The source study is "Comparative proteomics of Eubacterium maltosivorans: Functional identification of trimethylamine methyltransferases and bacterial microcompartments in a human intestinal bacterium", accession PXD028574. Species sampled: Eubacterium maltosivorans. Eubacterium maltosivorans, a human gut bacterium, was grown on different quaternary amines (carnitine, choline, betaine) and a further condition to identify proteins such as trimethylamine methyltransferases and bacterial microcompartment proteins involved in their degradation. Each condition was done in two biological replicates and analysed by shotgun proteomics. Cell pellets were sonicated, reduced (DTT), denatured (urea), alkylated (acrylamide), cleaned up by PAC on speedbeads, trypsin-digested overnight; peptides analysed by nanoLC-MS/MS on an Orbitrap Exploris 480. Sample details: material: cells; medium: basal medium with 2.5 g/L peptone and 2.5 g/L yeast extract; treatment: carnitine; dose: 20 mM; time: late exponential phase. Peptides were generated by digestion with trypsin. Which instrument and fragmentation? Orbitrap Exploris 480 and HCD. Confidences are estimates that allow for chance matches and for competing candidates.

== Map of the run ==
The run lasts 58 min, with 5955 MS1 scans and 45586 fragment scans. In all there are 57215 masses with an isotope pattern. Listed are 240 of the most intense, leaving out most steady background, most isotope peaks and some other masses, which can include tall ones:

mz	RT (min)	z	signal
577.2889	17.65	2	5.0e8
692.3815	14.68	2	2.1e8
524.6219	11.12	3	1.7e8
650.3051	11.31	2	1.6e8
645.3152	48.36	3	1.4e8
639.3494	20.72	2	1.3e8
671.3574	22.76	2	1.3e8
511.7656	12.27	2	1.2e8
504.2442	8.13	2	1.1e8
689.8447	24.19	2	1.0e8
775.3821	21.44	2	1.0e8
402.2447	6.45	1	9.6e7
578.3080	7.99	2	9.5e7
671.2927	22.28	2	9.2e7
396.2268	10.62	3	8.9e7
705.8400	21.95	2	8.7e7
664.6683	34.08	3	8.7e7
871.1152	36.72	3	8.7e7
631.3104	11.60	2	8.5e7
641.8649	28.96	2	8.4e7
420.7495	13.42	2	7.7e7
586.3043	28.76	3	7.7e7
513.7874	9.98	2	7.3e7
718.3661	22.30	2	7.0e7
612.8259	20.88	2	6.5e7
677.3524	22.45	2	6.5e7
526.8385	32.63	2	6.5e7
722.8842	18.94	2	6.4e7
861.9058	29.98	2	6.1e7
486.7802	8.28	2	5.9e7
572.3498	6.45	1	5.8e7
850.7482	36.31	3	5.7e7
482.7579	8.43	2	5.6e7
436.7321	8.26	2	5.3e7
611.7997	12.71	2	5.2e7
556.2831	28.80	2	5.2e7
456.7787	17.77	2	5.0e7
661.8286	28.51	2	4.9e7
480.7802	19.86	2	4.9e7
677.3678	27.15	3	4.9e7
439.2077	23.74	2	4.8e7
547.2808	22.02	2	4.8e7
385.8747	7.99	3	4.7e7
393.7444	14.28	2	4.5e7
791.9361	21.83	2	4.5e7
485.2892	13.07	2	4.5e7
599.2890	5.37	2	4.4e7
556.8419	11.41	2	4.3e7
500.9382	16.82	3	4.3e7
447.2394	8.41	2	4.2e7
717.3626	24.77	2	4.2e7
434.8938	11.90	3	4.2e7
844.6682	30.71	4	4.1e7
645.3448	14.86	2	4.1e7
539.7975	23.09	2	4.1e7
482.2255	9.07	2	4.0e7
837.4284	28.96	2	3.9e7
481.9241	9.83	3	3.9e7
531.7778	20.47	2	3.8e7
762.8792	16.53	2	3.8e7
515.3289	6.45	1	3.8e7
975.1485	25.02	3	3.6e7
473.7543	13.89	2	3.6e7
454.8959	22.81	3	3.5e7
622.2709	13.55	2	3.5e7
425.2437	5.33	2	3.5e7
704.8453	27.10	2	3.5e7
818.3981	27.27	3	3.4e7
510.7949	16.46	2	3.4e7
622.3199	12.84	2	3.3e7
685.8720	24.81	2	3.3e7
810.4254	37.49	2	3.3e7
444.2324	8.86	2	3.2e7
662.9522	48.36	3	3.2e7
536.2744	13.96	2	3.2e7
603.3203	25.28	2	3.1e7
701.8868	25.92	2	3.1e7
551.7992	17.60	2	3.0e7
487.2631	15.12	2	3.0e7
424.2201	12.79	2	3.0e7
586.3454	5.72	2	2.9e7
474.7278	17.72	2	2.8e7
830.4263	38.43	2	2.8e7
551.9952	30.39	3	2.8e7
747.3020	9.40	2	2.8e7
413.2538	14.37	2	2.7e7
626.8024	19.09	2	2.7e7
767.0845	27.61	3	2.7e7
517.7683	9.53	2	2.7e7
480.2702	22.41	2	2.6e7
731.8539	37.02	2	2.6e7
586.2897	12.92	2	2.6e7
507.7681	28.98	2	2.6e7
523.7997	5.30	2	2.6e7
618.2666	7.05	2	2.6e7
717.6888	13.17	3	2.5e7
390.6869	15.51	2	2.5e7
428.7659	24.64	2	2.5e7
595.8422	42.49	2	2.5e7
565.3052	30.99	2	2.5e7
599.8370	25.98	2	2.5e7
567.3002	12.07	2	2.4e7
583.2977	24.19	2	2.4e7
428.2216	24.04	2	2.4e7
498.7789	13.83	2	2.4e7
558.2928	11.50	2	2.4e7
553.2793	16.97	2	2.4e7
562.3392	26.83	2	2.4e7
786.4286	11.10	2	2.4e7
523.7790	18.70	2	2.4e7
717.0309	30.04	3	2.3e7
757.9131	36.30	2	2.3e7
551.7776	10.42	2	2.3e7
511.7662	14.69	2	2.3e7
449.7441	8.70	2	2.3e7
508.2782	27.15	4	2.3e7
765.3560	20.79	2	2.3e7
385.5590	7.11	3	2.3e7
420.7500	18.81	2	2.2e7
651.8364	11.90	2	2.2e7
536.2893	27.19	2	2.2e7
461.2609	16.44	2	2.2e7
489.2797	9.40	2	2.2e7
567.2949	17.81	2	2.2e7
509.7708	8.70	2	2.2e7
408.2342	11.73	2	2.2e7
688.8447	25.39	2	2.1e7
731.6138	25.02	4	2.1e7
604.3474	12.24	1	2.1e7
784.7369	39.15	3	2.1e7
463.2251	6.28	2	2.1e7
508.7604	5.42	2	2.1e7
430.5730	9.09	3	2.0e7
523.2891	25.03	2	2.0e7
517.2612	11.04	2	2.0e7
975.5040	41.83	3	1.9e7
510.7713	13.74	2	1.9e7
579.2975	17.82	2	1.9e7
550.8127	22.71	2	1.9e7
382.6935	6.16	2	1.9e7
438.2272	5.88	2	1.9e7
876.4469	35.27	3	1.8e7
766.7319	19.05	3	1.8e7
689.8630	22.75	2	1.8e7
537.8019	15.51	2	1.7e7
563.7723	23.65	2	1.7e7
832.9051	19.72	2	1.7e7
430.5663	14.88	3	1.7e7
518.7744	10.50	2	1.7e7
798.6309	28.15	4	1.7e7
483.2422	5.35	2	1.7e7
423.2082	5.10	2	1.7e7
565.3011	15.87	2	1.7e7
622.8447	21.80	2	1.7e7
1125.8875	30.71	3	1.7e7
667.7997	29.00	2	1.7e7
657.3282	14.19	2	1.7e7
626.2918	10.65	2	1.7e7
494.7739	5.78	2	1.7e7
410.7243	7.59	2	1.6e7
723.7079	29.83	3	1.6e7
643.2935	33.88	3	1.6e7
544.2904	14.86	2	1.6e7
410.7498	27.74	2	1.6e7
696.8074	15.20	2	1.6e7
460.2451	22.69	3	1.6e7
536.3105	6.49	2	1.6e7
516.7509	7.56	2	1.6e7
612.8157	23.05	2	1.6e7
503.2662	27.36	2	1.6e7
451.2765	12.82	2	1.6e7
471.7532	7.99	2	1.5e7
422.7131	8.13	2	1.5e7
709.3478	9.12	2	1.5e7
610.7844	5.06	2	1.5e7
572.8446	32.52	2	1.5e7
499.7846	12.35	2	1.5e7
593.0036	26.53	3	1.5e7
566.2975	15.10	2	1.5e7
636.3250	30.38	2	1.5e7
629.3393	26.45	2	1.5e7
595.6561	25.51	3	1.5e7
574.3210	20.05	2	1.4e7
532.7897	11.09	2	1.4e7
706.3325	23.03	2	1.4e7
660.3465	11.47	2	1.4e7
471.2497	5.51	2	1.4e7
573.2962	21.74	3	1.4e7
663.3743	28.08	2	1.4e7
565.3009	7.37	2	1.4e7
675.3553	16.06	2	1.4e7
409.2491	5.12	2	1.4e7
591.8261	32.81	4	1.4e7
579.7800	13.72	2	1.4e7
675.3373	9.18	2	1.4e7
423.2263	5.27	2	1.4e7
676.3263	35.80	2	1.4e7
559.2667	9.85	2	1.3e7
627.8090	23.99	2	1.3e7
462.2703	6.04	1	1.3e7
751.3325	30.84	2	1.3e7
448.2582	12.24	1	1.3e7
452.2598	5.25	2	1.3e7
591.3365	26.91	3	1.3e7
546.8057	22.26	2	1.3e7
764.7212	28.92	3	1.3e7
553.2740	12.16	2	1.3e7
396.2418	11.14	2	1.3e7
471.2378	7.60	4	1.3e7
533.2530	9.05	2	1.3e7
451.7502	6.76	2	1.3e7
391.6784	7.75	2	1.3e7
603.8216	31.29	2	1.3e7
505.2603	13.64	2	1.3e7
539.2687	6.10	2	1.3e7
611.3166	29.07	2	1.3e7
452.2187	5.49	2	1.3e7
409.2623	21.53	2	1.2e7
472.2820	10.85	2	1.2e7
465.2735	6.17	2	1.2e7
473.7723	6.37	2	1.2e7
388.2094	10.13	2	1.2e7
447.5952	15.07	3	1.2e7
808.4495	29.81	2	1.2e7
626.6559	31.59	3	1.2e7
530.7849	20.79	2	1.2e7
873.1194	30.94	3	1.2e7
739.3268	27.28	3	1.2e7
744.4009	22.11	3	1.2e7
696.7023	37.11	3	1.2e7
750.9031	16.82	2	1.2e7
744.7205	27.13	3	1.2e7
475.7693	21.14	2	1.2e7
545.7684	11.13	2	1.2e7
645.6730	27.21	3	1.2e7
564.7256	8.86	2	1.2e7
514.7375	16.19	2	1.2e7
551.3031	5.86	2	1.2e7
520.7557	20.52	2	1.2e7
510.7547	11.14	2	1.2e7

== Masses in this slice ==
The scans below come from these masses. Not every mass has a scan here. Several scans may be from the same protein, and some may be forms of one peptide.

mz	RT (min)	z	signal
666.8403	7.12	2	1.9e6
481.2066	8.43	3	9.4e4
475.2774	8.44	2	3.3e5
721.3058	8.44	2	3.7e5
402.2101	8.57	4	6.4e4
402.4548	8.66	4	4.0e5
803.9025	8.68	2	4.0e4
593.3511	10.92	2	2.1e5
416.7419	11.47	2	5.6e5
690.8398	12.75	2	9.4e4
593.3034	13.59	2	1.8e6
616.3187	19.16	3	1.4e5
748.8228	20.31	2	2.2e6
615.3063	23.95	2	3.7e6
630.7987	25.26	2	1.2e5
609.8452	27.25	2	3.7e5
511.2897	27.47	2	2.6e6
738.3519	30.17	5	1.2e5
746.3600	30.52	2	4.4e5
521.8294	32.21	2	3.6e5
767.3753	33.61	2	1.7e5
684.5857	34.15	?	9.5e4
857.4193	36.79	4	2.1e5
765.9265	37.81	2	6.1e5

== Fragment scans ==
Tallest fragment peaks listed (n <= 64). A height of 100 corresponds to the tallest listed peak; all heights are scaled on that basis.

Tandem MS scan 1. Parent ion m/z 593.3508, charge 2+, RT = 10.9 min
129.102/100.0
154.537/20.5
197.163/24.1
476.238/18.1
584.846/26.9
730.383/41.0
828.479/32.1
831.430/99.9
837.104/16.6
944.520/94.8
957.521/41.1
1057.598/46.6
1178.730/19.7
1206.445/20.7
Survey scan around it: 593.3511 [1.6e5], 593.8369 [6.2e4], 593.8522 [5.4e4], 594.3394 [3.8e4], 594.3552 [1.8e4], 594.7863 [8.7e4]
Ions assigned: [(584.846, "precursor-NH3++"), (730.383, "y7"), (831.430, "y8"), (944.520, "y9"), (1057.598, "y10")]
Suggested sequence: KLLTGNEAIAR
Certainty: fairly high
Other possibilities: none in contention
Source protein: Indolepyruvate oxidoreductase subunit IorA (iorA, A0A4P9C6R8)

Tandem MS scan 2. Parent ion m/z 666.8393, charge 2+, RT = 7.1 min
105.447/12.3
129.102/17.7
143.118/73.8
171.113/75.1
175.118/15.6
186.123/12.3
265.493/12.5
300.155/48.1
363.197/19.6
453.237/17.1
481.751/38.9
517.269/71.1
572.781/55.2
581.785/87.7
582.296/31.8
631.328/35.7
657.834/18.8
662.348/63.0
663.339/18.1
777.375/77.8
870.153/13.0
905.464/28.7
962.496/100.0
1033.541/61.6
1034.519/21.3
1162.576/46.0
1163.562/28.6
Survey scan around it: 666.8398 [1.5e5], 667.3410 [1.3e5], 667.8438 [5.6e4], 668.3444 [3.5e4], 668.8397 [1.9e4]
Ions assigned: [(143.118, "a2"), (171.113, "b2"), (175.118, "y1"), (186.123, "internal GK"), (300.155, "b3"), (363.197, "y3"), (453.237, "y8++"), (481.751, "y9++"), (517.269, "y10++"), (572.781, "y11-H2O++"), (581.785, "y11++"), (631.328, "y12++"), (657.834, "precursor-H2O++"), (662.348, "y6"), (777.375, "y7"), (905.464, "y8"), (962.496, "y9"), (1033.541, "y10"), (1162.576, "y11")]
Suggested sequence: AVEAGKDGLESTR
Certainty: high
Other possibilities: none in contention
Source protein: phosphoenolpyruvate--glycerone phosphotransferase (dhaL, A0A4V1GM94)

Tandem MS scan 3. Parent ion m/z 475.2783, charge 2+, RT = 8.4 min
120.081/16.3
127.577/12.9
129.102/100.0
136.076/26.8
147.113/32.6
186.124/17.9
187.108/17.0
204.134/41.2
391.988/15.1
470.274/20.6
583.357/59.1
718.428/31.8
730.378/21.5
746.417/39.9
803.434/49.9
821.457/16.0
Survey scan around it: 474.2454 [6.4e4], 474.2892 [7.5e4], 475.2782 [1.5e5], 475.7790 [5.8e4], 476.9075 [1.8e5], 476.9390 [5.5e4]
Ions assigned: [(129.102, "y1-H2O"), (136.076, "imm(Y)"), (147.113, "y1"), (186.124, "y2-H2O"), (187.108, "y2-NH3"), (204.134, "y2"), (470.274, "b4"), (583.357, "b5"), (718.428, "a6"), (746.417, "b6"), (803.434, "b7")]
Suggested sequence: IREALYGK
Certainty: fairly high
Other possibilities: none in contention
Source protein: Indolepyruvate oxidoreductase subunit IorA (iorA, A0A4P9C6R8)

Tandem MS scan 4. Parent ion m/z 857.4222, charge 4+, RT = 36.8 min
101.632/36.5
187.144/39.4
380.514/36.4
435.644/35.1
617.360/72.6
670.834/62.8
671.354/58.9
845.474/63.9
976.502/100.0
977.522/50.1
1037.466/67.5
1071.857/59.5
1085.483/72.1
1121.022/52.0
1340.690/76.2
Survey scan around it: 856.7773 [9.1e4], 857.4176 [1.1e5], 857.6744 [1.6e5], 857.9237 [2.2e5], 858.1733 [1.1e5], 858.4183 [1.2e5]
Ions assigned: [(187.144, "a2"), (617.360, "y5"), (845.474, "y7"), (976.502, "y8"), (1085.483, "b10"), (1121.022, "b22++")]
Suggested sequence: ITGM[Oxidation]TGHQENPGSGFDLKGEPAPIMDIETIVR
Certainty: low
Other possibilities: none in contention
Source protein: Indolepyruvate oxidoreductase subunit IorA (iorA, A0A4P9C6R8), if the peptide is right

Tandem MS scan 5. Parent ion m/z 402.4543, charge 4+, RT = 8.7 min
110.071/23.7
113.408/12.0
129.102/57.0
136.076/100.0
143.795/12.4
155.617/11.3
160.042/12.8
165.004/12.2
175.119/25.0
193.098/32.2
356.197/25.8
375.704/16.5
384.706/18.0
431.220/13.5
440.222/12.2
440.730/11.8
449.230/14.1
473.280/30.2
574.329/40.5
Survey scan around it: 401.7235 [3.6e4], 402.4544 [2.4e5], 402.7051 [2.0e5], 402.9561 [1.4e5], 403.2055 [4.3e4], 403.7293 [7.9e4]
Ions assigned: [(110.071, "imm(H)"), (136.076, "imm(Y)"), (175.119, "y1"), (193.098, "a2"), (356.197, "y6++"), (375.704, "y7-H2O++"), (384.706, "y7++"), (440.222, "y8-H2O++"), (449.230, "y8++"), (473.280, "y4"), (574.329, "y5")]
Suggested sequence: GYKPTYEGHTGQIR
Certainty: fairly high
Other possibilities: none in contention
Source protein: Acetolactate synthase (ilvB, A0A4P9CD69)

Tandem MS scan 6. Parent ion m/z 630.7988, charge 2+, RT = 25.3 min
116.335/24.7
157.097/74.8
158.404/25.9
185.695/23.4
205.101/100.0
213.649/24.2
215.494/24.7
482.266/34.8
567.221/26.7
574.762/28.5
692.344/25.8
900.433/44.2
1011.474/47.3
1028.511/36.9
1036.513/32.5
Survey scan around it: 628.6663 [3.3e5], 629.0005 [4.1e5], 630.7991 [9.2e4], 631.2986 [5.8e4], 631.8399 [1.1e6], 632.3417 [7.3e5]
Ions assigned: [(157.097, "internal GV"), (205.101, "a2"), (482.266, "y4"), (900.433, "y8"), (1011.474, "y9-NH3"), (1028.511, "y9")]
Suggested sequence: TMQDFGVTSFK
Certainty: fairly high
Other possibilities: none in contention
Source protein: Dihydropyrimidinase (hydA, A0A2A5TGC6)

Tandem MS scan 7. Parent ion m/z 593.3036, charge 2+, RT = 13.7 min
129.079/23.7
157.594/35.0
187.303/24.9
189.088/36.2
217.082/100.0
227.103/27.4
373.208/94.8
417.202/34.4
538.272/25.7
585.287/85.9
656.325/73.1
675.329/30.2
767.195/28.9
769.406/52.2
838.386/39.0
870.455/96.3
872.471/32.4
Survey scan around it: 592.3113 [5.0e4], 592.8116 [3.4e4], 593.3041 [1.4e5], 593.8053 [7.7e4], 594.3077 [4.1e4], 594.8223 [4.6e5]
Ions assigned: [(189.088, "a2"), (217.082, "b2"), (227.103, "internal PE"), (373.208, "y3"), (417.202, "b4"), (585.287, "y5"), (656.325, "y6"), (769.406, "y7"), (870.455, "y8")]
Suggested sequence: SEVTLAPDPEK
Certainty: high
Other possibilities: none in contention
Source protein: Indolepyruvate oxidoreductase subunit IorA (iorA, A0A4P9C6R8)

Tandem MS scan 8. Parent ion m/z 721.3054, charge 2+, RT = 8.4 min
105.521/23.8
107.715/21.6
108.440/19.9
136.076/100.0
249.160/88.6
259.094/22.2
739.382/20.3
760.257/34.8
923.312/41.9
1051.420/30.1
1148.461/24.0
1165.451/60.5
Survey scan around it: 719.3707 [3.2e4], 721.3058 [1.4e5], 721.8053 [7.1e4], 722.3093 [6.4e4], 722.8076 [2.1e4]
Ions assigned: [(136.076, "imm(Y)"), (249.160, "a2"), (259.094, "y2-H2O"), (739.382, "b6"), (760.257, "y7"), (923.312, "y8"), (1051.420, "y9"), (1148.461, "b10-NH3"), (1165.451, "y10")]
Suggested sequence: YLNKYGHEGCEE
Certainty: fairly high
Other possibilities: none in contention
Source protein: Class II aldolase/adducin family protein (CPZ25_015175, A0A4P9CCZ1)

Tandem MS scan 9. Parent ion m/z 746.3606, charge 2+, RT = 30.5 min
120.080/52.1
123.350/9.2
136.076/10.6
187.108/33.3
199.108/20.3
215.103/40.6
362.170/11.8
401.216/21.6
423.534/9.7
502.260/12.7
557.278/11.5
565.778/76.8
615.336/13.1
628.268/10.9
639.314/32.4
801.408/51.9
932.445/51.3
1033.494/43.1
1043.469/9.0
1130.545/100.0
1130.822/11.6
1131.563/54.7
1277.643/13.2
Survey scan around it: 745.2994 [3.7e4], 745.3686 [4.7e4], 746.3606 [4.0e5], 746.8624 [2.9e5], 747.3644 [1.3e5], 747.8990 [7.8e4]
Ions assigned: [(120.080, "imm(F)"), (187.108, "a2"), (199.108, "internal PT"), (215.103, "b2"), (362.170, "b3"), (401.216, "y3"), (502.260, "y4"), (565.778, "y10++"), (615.336, "y5"), (639.314, "y11++"), (801.408, "y7"), (932.445, "y8"), (1033.494, "y9"), (1130.545, "y10")]
Suggested sequence: DVFPTMGELTPER
Certainty: high
Other possibilities: none in contention
Source protein: Indolepyruvate oxidoreductase subunit IorA (iorA, A0A4P9C6R8)

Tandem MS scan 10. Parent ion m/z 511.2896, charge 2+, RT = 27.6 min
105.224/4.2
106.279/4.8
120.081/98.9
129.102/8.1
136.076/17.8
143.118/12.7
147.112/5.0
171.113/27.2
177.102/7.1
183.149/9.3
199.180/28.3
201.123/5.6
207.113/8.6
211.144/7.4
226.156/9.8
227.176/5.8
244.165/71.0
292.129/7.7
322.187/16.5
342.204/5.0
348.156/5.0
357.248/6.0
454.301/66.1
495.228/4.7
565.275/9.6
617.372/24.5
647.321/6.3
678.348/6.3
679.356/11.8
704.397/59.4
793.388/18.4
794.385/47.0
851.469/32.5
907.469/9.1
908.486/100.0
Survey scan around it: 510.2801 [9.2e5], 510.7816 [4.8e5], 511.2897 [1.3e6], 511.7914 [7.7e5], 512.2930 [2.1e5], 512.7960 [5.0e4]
Ions assigned: [(120.081, "imm(F)"), (129.102, "y1-H2O"), (136.076, "imm(Y)"), (143.118, "a2"), (147.112, "y1"), (171.113, "b2"), (183.149, "internal PL-CO"), (211.144, "internal PL"), (226.156, "y2-H2O"), (244.165, "y2"), (292.129, "internal GFS"), (348.156, "internal SYP"), (357.248, "y3"), (454.301, "y4"), (647.321, "b6-H2O"), (704.397, "y6"), (851.469, "y7"), (908.486, "y8")]
Suggested sequence: LGFSYPLPK
Certainty: high
Other possibilities: none in contention
Source protein: Indolepyruvate oxidoreductase subunit IorA (iorA, A0A4P9C6R8)

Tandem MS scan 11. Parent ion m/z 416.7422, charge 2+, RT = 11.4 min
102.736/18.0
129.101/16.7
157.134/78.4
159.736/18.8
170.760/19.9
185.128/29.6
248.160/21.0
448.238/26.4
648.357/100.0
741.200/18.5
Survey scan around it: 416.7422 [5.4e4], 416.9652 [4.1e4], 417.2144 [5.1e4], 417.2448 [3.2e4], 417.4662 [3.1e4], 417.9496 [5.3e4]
Ions assigned: [(129.101, "y1-H2O"), (157.134, "a2"), (185.128, "b2"), (248.160, "y2"), (448.238, "y4"), (648.357, "y6")]
Suggested sequence: ALSLAETK
Certainty: fairly high
Other possibilities: none in contention
Source protein: Acetolactate synthase (CPZ25_016760, A0A4P9CDC5)

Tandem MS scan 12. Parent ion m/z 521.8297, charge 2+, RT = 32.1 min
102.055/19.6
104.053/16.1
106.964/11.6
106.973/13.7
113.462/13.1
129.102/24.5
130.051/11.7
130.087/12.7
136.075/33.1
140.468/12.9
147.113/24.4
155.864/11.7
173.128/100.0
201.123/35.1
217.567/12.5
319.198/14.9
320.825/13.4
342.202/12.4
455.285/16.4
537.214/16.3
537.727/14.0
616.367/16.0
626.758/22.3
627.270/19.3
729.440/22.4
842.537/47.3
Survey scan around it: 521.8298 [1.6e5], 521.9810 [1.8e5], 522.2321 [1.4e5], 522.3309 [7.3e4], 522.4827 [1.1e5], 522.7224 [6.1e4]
Ions assigned: [(129.102, "y1-H2O"), (130.087, "y1-NH3"), (147.113, "y1"), (173.128, "a2"), (201.123, "b2"), (342.202, "internal LLD"), (455.285, "internal LLDL"), (616.367, "y5"), (842.537, "y7")]
Suggested sequence: TVLLDLIQK
Certainty: high
Other possibilities: none in contention
Source protein: Acetolactate synthase (ilvB, A0A4P9CD69)

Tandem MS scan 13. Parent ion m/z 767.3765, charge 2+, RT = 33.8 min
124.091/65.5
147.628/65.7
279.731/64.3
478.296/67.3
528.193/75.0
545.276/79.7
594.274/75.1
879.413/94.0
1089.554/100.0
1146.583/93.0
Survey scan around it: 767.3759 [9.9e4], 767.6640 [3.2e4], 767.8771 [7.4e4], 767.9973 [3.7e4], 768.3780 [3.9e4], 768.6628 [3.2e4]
Ions assigned: [(545.276, "y9++"), (879.413, "y7"), (1089.554, "y9"), (1146.583, "y10")]
Suggested sequence: VGGSSGPLYGSFFMK
Certainty: low
Other possibilities: none in contention
Source protein: phosphoenolpyruvate--glycerone phosphotransferase (dhaL, A0A4V1GM94), if the peptide is right

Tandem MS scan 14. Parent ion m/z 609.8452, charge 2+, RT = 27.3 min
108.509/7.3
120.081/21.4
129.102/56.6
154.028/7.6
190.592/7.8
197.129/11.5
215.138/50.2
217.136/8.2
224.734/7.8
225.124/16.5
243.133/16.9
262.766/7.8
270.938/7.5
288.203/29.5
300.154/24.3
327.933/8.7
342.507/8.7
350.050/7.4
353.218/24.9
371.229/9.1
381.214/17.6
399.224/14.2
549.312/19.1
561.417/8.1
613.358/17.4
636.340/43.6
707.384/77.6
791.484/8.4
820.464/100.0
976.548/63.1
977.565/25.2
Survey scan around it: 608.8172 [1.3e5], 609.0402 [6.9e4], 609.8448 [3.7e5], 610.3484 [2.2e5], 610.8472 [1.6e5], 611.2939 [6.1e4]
Ions assigned: [(120.081, "imm(F)"), (215.138, "a2"), (225.124, "b2-H2O"), (243.133, "b2"), (300.154, "b3"), (371.229, "a4"), (381.214, "b4-H2O"), (399.224, "b4"), (549.312, "y5"), (636.340, "y6"), (707.384, "y7"), (820.464, "y8"), (976.548, "y10")]
Suggested sequence: EIGVIASGVAFR
Certainty: high
Other possibilities: none in contention
Source protein: Indolepyruvate oxidoreductase subunit IorA (iorA, A0A4P9C6R8)

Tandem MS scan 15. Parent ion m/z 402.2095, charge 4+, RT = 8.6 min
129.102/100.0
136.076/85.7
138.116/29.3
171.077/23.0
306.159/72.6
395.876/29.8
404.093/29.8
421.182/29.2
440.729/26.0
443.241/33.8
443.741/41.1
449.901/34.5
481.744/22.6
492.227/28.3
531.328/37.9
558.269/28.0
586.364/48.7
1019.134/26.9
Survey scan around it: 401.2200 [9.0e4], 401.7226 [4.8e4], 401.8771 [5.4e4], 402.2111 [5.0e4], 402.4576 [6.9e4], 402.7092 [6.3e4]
Ions assigned: [(129.102, "b2++"), (136.076, "imm(Y)"), (443.241, "y7++"), (558.269, "y9++")]
Suggested sequence: KKAYDDILSDYFK
Certainty: fairly high
Other possibilities: none in contention
Source protein: Nitric oxide reductase activation-like protein (CPZ25_010615, A0A4P9C8A7)

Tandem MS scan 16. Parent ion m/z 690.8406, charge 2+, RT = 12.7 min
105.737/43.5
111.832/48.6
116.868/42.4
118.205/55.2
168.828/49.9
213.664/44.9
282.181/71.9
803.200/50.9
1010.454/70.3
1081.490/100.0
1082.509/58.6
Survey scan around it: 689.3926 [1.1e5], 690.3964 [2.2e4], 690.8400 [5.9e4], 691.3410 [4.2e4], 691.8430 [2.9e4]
Ions assigned: [(282.181, "b3-H2O"), (1010.454, "y9"), (1081.490, "y10")]
Suggested sequence: VSLADGNNYTAQK
Certainty: low
Other possibilities: none in contention
Source protein: PDZ domain-containing protein (CPZ25_014055, A0A4P9C9Y0), if the peptide is right

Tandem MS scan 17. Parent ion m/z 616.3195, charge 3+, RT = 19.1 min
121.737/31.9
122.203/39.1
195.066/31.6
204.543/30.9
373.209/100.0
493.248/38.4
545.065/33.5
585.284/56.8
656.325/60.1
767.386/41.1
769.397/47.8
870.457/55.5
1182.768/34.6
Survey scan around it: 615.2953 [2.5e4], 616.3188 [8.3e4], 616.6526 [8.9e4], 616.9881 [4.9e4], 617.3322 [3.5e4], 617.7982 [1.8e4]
Against scan 7, this peptide measures about 661.34 Da heavier. Shared peaks include scan 7's y3, y5, y6, y7 and y8.
Ions assigned: [(373.209, "y3"), (585.284, "y5"), (656.325, "y6"), (767.386, "y14++"), (769.397, "y7"), (870.457, "y8")]
Suggested sequence: EALYGKSEVTLAPDPEK
Certainty: fairly high
Other possibilities: none in contention
Source protein: Indolepyruvate oxidoreductase subunit IorA (iorA, A0A4P9C6R8)

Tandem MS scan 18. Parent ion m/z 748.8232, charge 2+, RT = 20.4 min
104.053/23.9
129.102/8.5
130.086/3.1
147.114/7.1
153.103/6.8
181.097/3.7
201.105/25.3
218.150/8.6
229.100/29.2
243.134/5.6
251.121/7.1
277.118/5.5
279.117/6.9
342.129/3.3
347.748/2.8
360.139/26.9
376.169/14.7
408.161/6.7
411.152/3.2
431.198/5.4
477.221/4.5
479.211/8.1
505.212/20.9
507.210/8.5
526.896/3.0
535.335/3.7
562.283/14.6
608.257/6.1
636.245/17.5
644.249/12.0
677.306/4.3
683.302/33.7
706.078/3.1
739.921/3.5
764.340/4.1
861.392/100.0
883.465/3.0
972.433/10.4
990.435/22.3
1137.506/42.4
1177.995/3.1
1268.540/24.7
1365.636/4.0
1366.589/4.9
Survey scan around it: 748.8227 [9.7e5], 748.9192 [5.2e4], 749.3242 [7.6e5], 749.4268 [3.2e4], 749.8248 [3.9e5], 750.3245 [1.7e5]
Ions assigned: [(104.053, "imm(M)"), (129.102, "y1-H2O"), (130.086, "y1-NH3"), (147.114, "y1"), (201.105, "a2"), (218.150, "y2"), (229.100, "b2"), (251.121, "internal MF-CO"), (277.118, "internal FE"), (279.117, "internal MF"), (342.129, "b3-H2O"), (360.139, "b3"), (376.169, "internal PMF"), (431.198, "y8++"), (479.211, "a4"), (505.212, "internal PMFE"), (507.210, "b4"), (562.283, "y5"), (608.257, "a5"), (636.245, "b5"), (644.249, "internal PSDSQE"), (677.306, "y6"), (683.302, "y12++"), (764.340, "y7"), (861.392, "y8"), (972.433, "y9-H2O"), (990.435, "y9"), (1137.506, "y10"), (1268.540, "y11")]
Suggested sequence: MPMFEPSDSQEAK
Certainty: high
Other possibilities: none in contention
Source protein: Indolepyruvate oxidoreductase subunit IorA (iorA, A0A4P9C6R8)

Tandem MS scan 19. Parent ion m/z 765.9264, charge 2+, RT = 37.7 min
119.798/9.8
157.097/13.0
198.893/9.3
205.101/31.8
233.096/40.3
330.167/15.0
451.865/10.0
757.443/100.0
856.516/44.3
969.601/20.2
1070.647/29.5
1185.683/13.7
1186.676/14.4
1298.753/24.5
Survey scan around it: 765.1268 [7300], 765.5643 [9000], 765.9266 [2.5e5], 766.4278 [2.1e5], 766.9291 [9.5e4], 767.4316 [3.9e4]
Ions assigned: [(205.101, "a2"), (233.096, "b2"), (330.167, "internal LDT"), (757.443, "y7"), (856.516, "y8"), (969.601, "y9"), (1070.647, "y10"), (1185.683, "y11"), (1186.676, "y11 iso1"), (1298.753, "y12")]
Suggested sequence: TMLDTLVPAVETLK
Certainty: fairly high
Other possibilities: none in contention
Source protein: phosphoenolpyruvate--glycerone phosphotransferase (dhaL, A0A4V1GM94)

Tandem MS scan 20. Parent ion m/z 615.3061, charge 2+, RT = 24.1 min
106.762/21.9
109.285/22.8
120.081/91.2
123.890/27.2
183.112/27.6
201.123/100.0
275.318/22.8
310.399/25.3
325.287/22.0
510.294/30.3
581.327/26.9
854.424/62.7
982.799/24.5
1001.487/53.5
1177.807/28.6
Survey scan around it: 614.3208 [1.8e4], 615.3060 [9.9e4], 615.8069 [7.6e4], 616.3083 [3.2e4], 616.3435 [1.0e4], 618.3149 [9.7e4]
Ions assigned: [(120.081, "imm(F)"), (201.123, "a2"), (510.294, "y4"), (581.327, "y5"), (854.424, "y8"), (1001.487, "y9")]
Suggested sequence: EVFGDTASYLK
Certainty: fairly high
Other possibilities: none in contention
Source protein: Indolepyruvate oxidoreductase subunit IorA (iorA, A0A4P9C6R8)

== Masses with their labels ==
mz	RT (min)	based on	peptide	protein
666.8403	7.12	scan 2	AVEAGKDGLESTR	dhaL
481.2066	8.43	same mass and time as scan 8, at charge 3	YLNKYGHEGCEE	Class II aldolase/adducin family protein (A0A4P9CCZ1)
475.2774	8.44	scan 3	IREALYGK	iorA
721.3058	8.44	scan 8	YLNKYGHEGCEE	Class II aldolase/adducin family protein (A0A4P9CCZ1)
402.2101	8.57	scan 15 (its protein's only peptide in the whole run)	KKAYDDILSDYFK	Nitric oxide reductase activation-like protein (A0A4P9C8A7) (rests on one peptide)
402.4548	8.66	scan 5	GYKPTYEGHTGQIR	ilvB
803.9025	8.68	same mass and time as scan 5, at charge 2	GYKPTYEGHTGQIR	ilvB
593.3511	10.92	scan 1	KLLTGNEAIAR	iorA
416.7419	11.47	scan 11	ALSLAETK	Acetolactate synthase (A0A4P9CDC5)
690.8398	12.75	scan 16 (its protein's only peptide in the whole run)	VSLADGNNYTAQK (uncertain)	PDZ domain-containing protein (A0A4P9C9Y0), if the peptide is right (rests on one peptide)
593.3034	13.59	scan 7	SEVTLAPDPEK	iorA
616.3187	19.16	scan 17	EALYGKSEVTLAPDPEK	iorA
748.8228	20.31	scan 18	MPMFEPSDSQEAK	iorA
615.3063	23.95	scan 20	EVFGDTASYLK	iorA
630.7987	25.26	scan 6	TMQDFGVTSFK	hydA
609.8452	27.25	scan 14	EIGVIASGVAFR	iorA
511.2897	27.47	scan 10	LGFSYPLPK	iorA
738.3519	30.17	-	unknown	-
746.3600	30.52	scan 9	DVFPTMGELTPER	iorA
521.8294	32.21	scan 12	TVLLDLIQK	ilvB
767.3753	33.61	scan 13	VGGSSGPLYGSFFMK (uncertain)	dhaL, if the peptide is right
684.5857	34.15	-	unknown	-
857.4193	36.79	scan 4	ITGM[Oxidation]TGHQENPGSGFDLKGEPAPIMDIETIVR (uncertain)	iorA, if the peptide is right
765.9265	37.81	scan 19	TMLDTLVPAVETLK	dhaL

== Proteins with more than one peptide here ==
- Scans 1, 3, 7, 9, 10, 14, 17, 18 and 20: 9 peptides of Indolepyruvate oxidoreductase subunit IorA (iorA, A0A4P9C6R8). These scans cover residues 3-13, 125-137, 228-239, 243-262 and 300-331 of its 594 residues. Scan 4 may belong here too.
- Scans 2 and 19: 2 peptides of phosphoenolpyruvate--glycerone phosphotransferase (dhaL, A0A4V1GM94). These scans cover residues 135-148 and 164-176 of its 215 residues. Scan 13 may belong here too.
- Scans 5 and 12: 2 peptides of Acetolactate synthase (ilvB, A0A4P9CD69). These scans cover residues 179-192 and 322-330 of its 545 residues.